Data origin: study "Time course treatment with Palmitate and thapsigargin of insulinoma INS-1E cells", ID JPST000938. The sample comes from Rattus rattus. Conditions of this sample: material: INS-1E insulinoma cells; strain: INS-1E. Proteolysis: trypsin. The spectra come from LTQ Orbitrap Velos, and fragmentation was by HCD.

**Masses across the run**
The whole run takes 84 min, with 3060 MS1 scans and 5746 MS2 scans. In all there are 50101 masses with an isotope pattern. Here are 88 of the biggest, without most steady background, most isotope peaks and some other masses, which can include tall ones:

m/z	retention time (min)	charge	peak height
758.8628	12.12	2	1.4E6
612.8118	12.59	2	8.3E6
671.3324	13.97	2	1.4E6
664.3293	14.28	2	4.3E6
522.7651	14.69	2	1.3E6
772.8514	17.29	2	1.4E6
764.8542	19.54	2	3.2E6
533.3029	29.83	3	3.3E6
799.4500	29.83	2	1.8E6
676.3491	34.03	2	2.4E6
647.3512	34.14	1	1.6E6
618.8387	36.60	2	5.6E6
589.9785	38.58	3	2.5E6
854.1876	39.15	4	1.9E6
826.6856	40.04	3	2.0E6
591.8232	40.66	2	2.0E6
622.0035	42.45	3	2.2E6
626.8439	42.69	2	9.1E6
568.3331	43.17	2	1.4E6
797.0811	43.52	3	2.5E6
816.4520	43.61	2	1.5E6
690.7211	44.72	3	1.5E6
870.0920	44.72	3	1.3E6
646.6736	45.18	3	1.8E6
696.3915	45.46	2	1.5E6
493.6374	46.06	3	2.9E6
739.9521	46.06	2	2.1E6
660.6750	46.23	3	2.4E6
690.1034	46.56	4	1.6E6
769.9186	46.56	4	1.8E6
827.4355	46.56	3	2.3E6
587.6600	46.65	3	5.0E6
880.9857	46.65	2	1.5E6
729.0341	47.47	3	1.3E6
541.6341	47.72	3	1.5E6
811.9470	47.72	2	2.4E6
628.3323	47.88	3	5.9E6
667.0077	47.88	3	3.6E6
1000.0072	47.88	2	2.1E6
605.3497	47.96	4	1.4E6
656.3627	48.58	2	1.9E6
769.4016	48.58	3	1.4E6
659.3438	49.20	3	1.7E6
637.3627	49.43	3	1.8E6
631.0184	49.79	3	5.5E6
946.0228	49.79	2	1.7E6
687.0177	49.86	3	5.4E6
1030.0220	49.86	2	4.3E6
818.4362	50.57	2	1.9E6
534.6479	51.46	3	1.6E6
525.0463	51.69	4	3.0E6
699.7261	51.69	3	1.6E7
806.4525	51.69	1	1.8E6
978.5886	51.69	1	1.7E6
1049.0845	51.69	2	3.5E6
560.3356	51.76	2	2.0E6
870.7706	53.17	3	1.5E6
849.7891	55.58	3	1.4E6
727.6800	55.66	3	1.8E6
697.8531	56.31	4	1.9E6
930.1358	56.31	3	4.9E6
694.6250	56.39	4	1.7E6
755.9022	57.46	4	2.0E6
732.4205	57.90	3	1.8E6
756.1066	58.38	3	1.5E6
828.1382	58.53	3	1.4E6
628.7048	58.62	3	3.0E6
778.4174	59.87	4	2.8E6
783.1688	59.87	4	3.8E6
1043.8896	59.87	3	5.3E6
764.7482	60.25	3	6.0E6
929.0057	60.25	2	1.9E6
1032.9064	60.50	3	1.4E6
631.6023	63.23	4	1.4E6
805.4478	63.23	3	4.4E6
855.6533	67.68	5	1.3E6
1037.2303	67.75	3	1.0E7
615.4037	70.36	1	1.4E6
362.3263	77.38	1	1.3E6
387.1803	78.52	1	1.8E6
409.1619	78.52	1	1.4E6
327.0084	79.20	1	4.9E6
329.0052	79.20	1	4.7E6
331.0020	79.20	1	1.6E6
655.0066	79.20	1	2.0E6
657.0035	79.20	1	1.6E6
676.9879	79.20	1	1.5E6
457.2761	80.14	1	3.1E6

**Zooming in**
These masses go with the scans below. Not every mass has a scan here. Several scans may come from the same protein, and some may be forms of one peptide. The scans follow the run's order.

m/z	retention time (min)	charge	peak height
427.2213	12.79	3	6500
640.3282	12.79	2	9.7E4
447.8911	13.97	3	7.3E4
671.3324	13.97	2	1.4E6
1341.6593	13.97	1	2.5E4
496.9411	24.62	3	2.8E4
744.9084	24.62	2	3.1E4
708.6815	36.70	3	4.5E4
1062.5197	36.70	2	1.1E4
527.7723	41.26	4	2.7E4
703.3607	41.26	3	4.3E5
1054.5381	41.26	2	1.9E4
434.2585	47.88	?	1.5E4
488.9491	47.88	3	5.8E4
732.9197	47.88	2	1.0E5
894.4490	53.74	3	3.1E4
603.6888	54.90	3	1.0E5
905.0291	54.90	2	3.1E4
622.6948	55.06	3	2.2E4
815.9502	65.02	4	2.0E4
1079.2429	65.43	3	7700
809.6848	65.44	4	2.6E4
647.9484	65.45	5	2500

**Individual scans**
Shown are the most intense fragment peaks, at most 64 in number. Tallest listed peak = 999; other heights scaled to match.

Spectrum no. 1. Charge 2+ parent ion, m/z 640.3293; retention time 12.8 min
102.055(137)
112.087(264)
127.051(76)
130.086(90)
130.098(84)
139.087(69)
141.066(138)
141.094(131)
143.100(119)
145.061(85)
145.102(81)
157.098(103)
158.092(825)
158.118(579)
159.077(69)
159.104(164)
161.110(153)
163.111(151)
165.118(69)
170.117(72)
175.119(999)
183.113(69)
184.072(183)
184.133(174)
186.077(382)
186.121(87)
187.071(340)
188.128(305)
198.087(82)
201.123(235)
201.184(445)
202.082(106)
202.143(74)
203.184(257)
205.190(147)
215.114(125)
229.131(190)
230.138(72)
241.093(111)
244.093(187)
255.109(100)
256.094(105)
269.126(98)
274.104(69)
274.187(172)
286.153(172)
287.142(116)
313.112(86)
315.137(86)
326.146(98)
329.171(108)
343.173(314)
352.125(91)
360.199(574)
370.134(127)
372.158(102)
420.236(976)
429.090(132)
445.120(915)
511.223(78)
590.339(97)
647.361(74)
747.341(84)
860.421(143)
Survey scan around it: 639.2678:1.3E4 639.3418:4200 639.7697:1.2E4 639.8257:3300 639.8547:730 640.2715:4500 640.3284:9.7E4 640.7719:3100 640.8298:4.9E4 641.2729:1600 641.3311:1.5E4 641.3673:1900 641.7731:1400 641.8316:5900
Candidate peptides:
1. [iTRAQ8plex]-DLGGSGEGGAR - 99%
What each peak is: 102.06 immonium E, 112.09 immonium R-17, 158.09 y1-17, 175.12 y1, 184.07 int GGS-18, 202.08 int GGS, 229.13 y2-17, 230.14 y2-17 isotope, 244.09 int GEG, 256.09 int SGE-18, 274.10 int SGE, 286.15 y3-17, 343.17 y4-17, 360.20 y4, 420.24 b1, 590.34 b3, 647.36 b4, 747.34 y9, 860.42 y10

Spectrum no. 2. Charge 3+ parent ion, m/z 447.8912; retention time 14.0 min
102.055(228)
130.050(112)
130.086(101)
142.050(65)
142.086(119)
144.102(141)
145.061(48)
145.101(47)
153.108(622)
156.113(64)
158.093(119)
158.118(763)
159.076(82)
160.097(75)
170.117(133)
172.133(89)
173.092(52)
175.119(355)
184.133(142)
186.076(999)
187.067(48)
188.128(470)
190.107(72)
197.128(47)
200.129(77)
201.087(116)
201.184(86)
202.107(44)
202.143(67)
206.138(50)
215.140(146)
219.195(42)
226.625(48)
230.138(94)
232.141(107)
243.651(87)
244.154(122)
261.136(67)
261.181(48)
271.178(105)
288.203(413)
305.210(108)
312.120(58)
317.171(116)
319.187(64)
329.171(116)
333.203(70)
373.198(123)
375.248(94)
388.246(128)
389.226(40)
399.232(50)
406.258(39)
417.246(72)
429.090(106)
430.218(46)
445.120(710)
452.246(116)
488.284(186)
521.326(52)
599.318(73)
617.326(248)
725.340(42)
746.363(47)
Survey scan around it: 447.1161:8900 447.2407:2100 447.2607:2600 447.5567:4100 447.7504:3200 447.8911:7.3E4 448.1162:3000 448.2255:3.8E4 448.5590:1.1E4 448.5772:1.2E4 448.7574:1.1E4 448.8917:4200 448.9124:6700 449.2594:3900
Candidate peptides:
1. [iTRAQ8plex]-M[Oxidation]SGEEAEIR - 99%
What each peak is: 102.06 immonium E, 158.09 y1-17, 175.12 y1, 271.18 y2-17, 288.20 y2, 305.21 whole tag, 399.23 y3-18, 417.25 y3, 452.25 b1, 488.28 y4, 599.32 y5-18, 617.33 y5, 725.34 b4, 746.36 y6

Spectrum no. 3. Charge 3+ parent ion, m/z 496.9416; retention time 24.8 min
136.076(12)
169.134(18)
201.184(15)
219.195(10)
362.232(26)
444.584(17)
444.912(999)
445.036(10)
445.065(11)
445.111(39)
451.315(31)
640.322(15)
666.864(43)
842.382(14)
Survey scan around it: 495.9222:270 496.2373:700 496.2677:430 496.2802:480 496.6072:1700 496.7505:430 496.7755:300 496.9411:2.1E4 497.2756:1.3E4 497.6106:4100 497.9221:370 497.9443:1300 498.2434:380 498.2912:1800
Candidate peptides:
1. [iTRAQ8plex]-GYDSDPVK[iTRAQ8plex] - 90%
What each peak is: 136.08 immonium Y, 362.23 b1, 451.32 y1, 640.32 b3, 842.38 b5

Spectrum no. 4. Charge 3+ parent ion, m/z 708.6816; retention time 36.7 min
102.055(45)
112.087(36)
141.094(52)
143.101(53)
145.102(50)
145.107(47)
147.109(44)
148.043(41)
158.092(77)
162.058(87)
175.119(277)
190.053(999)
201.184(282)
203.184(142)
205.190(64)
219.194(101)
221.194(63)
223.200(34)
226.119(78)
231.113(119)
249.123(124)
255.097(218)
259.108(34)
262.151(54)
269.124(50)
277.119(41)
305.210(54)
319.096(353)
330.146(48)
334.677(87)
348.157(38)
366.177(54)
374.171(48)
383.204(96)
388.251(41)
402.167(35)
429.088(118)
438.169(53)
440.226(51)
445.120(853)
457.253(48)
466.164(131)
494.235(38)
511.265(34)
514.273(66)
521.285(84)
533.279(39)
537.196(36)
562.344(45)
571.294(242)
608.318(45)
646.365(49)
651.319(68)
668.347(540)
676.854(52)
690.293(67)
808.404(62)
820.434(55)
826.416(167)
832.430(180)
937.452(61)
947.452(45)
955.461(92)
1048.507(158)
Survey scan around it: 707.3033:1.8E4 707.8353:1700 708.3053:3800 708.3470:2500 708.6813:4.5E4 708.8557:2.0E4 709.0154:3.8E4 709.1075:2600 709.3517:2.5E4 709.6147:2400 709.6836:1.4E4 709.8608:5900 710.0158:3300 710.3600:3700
Candidate peptides:
1. [Acetyl]-M[Oxidation]EFAAEK[iTRAQ8plex]EGTPGGGPQR - 99%
What each peak is: 102.06 immonium E, 112.09 immonium R-17, 158.09 y1-17, 162.06 a1, 175.12 y1, 190.05 b1, 226.12 int PQ, 249.12 int EF-28, 255.10 b2-64, 259.11 int EF-18, 269.12 int PGGG, 277.12 int EF, 305.21 whole tag, 319.10 b2, 330.15 int EFA-18, 334.68 y7^2, 348.16 int EFA, 366.18 int PGGGP, 383.20 y3-17, 402.17 b3-64, 438.17 a3, 440.23 y4-17, 457.25 y4, 466.16 b3, 494.24 int PGGGPQ, 514.27 y5, 537.20 b4, 562.34 int EK[iTRAQ8plex], 571.29 y6, 651.32 y7-17, 668.35 y7, 808.40 y9-18, 826.42 y9, 937.45 y10-18, 955.46 y10

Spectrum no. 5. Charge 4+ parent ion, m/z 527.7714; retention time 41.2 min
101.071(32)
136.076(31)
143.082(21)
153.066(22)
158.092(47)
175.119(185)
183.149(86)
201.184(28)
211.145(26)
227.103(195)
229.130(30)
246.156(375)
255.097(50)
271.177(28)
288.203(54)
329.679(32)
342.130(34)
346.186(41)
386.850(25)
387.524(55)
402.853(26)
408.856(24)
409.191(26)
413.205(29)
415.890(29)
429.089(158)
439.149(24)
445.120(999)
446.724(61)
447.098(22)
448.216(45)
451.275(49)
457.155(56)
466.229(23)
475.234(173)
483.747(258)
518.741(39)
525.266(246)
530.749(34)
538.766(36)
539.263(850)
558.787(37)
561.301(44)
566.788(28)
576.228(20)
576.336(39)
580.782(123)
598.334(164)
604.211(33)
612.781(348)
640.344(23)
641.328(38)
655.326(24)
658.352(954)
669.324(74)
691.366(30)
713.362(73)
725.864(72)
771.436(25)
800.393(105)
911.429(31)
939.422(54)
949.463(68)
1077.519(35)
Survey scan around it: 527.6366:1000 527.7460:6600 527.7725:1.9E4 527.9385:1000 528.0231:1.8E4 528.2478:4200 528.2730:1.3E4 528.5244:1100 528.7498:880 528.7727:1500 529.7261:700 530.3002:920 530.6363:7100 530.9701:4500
Candidate peptides:
1. [iTRAQ8plex]-RDDNSGQM[Oxidation]LLPLSDAR - 99%
What each peak is: 101.07 immonium Q, 158.09 y1-17, 175.12 y1, 183.15 int LP-28, 211.15 int LP, 229.13 y2-17, 246.16 y2, 329.68 y6^2, 346.19 b3^2, 413.21 int PLSD, 446.72 b5^2, 448.22 y4, 466.23 b6-18^2, 475.23 b6^2, 530.75 b7-17^2, 539.26 b7^2, 561.30 y5, 576.34 b2, 612.78 b8^2, 640.34 y6-18, 641.33 y6-17, 658.35 y6, 669.32 b9^2, 691.37 b3, 725.86 b10^2, 771.44 y7, 949.46 b6, 1077.52 b7

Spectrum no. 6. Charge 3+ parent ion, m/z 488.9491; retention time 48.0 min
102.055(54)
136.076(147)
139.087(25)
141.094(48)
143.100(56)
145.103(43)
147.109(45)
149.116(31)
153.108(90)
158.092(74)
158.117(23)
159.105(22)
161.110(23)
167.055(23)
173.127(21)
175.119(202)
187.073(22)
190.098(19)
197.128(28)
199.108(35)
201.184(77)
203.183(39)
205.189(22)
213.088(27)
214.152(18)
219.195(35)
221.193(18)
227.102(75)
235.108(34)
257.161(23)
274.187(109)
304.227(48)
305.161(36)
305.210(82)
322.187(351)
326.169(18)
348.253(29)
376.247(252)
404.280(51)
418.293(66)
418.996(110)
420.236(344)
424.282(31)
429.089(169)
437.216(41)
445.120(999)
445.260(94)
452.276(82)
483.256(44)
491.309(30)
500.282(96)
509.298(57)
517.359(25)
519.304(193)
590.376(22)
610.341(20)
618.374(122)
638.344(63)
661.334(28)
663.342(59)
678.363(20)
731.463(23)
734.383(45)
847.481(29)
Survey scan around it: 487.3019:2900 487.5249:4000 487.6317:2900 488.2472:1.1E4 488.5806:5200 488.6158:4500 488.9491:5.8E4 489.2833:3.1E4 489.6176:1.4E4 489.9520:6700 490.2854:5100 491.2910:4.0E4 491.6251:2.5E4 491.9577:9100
Candidate peptides:
1. [iTRAQ8plex]-DVVLAYPEVR - 99%
What each peak is: 102.06 immonium E, 136.08 immonium Y, 158.09 y1-17, 175.12 y1, 257.16 y2-17, 274.19 y2, 305.21 whole tag, 326.17 int PEV, 420.24 b1, 491.31 a2, 500.28 y4, 519.30 b2, 590.38 a3, 618.37 b3, 663.34 y5, 731.46 b4, 734.38 y6, 847.48 y7

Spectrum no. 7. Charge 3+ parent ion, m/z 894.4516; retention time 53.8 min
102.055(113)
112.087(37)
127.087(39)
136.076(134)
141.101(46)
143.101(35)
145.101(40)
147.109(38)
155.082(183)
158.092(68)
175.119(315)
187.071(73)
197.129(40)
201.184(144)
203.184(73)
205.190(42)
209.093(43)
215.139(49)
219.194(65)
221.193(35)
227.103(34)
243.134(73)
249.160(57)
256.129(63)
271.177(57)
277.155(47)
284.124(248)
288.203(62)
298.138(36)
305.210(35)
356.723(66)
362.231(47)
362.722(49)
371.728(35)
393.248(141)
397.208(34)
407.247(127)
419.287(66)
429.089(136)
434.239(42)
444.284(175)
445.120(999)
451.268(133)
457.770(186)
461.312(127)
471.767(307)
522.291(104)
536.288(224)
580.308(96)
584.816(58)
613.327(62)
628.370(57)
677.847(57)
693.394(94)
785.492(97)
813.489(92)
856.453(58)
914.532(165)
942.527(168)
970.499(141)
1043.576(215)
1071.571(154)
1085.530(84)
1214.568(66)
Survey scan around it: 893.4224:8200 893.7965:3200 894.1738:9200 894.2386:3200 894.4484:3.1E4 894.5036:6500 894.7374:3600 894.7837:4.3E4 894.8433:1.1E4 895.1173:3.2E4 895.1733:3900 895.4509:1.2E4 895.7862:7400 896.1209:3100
Candidate peptides:
1. [iTRAQ8plex]-RPSPAEEPGELEDNYLEYLR - 99%
What each peak is: 102.06 immonium E, 112.09 immonium R-17, 127.09 int PG-28, 136.08 immonium Y, 155.08 int PG, 158.09 y1-17, 175.12 y1, 187.07 int GE, 209.09 int EP-18, 215.14 int EL-28, 227.10 int EP, 243.13 int EL, 249.16 int YL-28, 256.13 int SPA, 271.18 y2-17, 277.16 int YL, 284.12 int EPG, 288.20 y2, 298.14 int PAE, 305.21 whole tag, 362.72 b4-18^2, 371.73 b4^2, 397.21 int PGEL, 407.25 b5^2, 434.24 y3-17, 451.27 y3, 461.31 b1, 471.77 b6^2, 536.29 b7^2, 580.31 y4, 584.82 b8^2, 613.33 b9^2, 628.37 b3-17, 677.85 b10^2, 693.39 y5, 785.49 a5, 813.49 b5, 856.45 y6, 914.53 a6, 942.53 b6, 970.50 y7, 1043.58 a7, 1071.57 b7, 1085.53 y8, 1214.57 y9

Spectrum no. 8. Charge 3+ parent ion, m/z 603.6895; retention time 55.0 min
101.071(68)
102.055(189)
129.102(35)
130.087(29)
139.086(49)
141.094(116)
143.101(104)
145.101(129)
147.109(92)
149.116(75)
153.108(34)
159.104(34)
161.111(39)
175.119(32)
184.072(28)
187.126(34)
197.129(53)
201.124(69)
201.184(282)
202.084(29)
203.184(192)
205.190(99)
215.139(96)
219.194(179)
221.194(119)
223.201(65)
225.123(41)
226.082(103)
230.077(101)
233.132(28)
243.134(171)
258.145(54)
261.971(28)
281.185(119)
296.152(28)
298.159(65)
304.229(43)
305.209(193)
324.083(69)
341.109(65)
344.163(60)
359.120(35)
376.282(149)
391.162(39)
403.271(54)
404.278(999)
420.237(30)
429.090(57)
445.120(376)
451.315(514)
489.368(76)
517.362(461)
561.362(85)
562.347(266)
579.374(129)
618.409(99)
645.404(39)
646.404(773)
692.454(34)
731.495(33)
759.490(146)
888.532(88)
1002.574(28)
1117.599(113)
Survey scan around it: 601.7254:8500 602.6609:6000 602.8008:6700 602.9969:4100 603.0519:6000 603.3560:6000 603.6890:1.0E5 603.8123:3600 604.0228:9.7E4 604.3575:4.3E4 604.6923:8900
Candidate peptides:
1. [iTRAQ8plex]-VLELENDLQK[iTRAQ8plex] - 99%
What each peak is: 101.07 immonium Q, 102.06 immonium E, 202.08 int ND-28, 215.14 int LE-28, 225.12 int LE-18, 230.08 int ND, 243.13 int LE, 305.21 whole tag, 341.11 int END-18, 359.12 int END, 376.28 a1, 404.28 b1, 451.32 y1, 489.37 a2, 517.36 b2, 561.36 y2-18, 562.35 y2-17, 579.37 y2, 618.41 a3, 646.40 b3, 692.45 y3, 731.50 a4, 759.49 b4, 888.53 b5, 1002.57 b6, 1117.60 b7

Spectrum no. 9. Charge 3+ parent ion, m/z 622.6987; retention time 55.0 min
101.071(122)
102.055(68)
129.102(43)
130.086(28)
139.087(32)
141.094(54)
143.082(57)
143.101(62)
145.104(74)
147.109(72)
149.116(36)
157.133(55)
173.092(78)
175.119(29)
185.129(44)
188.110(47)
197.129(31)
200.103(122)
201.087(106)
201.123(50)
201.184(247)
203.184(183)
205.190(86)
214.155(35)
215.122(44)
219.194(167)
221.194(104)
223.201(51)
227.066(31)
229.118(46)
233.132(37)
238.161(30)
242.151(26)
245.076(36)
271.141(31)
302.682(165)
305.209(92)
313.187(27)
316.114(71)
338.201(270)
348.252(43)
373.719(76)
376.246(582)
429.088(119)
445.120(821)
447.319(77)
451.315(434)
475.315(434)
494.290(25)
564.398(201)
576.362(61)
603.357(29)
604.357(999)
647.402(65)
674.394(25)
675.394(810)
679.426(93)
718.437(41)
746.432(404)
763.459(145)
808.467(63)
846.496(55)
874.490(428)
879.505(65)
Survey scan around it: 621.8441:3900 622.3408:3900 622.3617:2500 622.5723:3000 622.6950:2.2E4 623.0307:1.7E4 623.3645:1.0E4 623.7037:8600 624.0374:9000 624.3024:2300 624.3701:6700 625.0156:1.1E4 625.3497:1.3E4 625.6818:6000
Candidate peptides:
1. [iTRAQ8plex]-AVEAAQLAEDLK[iTRAQ8plex] - 99%
What each peak is: 101.07 immonium Q, 102.06 immonium E, 143.08 int AA, 157.13 int LA-28, 173.09 int EA-28, 185.13 int LA, 200.10 int AQ, 201.09 int EA, 201.12 int VE-28, 214.16 int QL-28, 227.07 int ED-18, 229.12 int VE, 242.15 int QL, 245.08 int ED, 271.14 int AAQ, 305.21 whole tag, 313.19 int AQL, 316.11 int AED, 348.25 a1, 376.25 b1, 447.32 a2, 451.32 y1, 475.32 b2, 564.40 y2, 576.36 a3, 604.36 b3, 647.40 a4, 675.39 b4, 679.43 y3, 718.44 a5, 746.43 b5, 808.47 y4, 846.50 a6, 874.49 b6, 879.51 y5

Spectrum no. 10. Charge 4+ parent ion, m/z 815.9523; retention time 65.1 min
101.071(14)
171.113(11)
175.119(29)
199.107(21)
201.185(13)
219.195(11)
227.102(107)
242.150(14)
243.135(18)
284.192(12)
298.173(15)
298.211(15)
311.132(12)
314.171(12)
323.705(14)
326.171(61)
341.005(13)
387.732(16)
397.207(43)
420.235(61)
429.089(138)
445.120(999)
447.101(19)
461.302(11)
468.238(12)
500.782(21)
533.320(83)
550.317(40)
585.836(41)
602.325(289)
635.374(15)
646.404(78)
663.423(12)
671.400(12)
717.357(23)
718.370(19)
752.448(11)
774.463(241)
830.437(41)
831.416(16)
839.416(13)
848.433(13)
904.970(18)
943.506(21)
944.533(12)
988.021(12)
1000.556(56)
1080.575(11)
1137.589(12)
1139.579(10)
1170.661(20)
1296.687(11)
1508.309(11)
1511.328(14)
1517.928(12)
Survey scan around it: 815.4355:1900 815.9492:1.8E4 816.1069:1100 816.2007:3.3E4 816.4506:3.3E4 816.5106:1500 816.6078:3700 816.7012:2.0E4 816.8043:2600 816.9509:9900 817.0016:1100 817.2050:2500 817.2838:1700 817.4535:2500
Candidate peptides:
1. [iTRAQ8plex]-DLLQPEVAVALLEAQAGTGHIIDPATSAR - 99%
What each peak is: 101.07 immonium Q, 175.12 y1, 242.15 int AVA, 284.19 int VAL, 298.21 int ALL, 314.17 int LEA, 326.17 int PEV, 397.21 int PEVA, 420.24 b1, 468.24 int LQPE, 533.32 b2, 602.33 y6, 646.40 b3, 717.36 y7, 718.37 y7 isotope, 774.46 b4, 830.44 y8, 839.42 y17-17^2, 943.51 y9, 988.02 y20-17^2, 1000.56 b6, 1080.58 y10, 1137.59 y11, 1170.66 b8, 1508.31 b27^2

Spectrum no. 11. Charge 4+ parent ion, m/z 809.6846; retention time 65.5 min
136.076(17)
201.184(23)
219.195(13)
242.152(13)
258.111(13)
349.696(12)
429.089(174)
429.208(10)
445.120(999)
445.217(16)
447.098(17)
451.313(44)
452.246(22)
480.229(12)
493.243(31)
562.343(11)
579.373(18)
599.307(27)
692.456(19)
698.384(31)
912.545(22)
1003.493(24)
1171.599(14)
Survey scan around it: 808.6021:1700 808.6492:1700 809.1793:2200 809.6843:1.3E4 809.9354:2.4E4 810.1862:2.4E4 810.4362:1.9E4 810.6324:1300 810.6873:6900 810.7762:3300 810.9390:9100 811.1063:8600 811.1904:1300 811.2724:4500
Candidate peptides:
1. [iTRAQ8plex]-M[Oxidation]FVM[Oxidation]TGPALAEIDLQELQGYLQK[iTRAQ8plex] - 90%
What each peak is: 136.08 immonium Y, 451.31 y1, 452.25 b1, 562.34 y2-17, 579.37 y2, 599.31 b2, 692.46 y3, 698.38 b3, 912.55 y5, 1003.49 b6, 1171.60 b8

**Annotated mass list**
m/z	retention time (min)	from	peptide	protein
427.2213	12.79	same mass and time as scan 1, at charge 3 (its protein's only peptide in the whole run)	[iTRAQ8plex]-DLGGSGEGGAR	Nlrx1 (rests on one peptide)
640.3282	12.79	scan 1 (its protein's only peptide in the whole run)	[iTRAQ8plex]-DLGGSGEGGAR	Nlrx1 (rests on one peptide)
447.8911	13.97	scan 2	[iTRAQ8plex]-M[Oxidation]SGEEAEIR	Dhx9
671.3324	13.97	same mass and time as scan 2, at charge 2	[iTRAQ8plex]-M[Oxidation]SGEEAEIR	Dhx9
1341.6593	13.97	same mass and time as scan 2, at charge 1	[iTRAQ8plex]-M[Oxidation]SGEEAEIR	Dhx9
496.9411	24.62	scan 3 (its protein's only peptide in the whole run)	[iTRAQ8plex]-GYDSDPVK[iTRAQ8plex]	Top2a (rests on one peptide)
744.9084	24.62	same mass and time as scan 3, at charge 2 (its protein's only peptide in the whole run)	[iTRAQ8plex]-GYDSDPVK[iTRAQ8plex]	Top2a (rests on one peptide)
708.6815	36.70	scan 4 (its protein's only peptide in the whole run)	[Acetyl]-M[Oxidation]EFAAEK[iTRAQ8plex]EGTPGGGPQR	Znhit6 (rests on one peptide)
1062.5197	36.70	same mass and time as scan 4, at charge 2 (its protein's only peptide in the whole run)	[Acetyl]-M[Oxidation]EFAAEK[iTRAQ8plex]EGTPGGGPQR	Znhit6 (rests on one peptide)
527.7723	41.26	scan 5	[iTRAQ8plex]-RDDNSGQM[Oxidation]LLPLSDAR	Plec
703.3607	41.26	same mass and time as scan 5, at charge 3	[iTRAQ8plex]-RDDNSGQM[Oxidation]LLPLSDAR	Plec
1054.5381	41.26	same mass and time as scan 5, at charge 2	[iTRAQ8plex]-RDDNSGQM[Oxidation]LLPLSDAR	Plec
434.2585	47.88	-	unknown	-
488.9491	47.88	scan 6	[iTRAQ8plex]-DVVLAYPEVR	Dhx9
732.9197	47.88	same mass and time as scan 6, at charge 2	[iTRAQ8plex]-DVVLAYPEVR	Dhx9
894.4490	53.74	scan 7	[iTRAQ8plex]-RPSPAEEPGELEDNYLEYLR	Fhip1b
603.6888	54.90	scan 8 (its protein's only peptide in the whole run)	[iTRAQ8plex]-VLELENDLQK[iTRAQ8plex]	Hip1 (rests on one peptide)
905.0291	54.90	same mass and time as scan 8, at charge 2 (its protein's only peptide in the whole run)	[iTRAQ8plex]-VLELENDLQK[iTRAQ8plex]	Hip1 (rests on one peptide)
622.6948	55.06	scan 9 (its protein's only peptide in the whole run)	[iTRAQ8plex]-AVEAAQLAEDLK[iTRAQ8plex]	Rnf40 (rests on one peptide)
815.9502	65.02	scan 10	[iTRAQ8plex]-DLLQPEVAVALLEAQAGTGHIIDPATSAR	Plec
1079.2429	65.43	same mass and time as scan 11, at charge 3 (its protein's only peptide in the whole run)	[iTRAQ8plex]-M[Oxidation]FVM[Oxidation]TGPALAEIDLQELQGYLQK[iTRAQ8plex]	Anapc2 (rests on one peptide)
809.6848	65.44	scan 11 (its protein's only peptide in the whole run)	[iTRAQ8plex]-M[Oxidation]FVM[Oxidation]TGPALAEIDLQELQGYLQK[iTRAQ8plex]	Anapc2 (rests on one peptide)
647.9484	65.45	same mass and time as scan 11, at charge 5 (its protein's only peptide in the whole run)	[iTRAQ8plex]-M[Oxidation]FVM[Oxidation]TGPALAEIDLQELQGYLQK[iTRAQ8plex]	Anapc2 (rests on one peptide)

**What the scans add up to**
- Scans 2 and 6: 2 peptides of ATP-dependent RNA helicase A (Dhx9, A0A8I6ABZ7, Rattus norvegicus). These scans cover residues 532-541 and 933-941 of its 1392 residues.
- Scans 5 and 10: 2 peptides of Plectin (Plec, P30427, Rattus norvegicus). These scans cover residues 3187-3215 and 4006-4021 of its 4687 residues.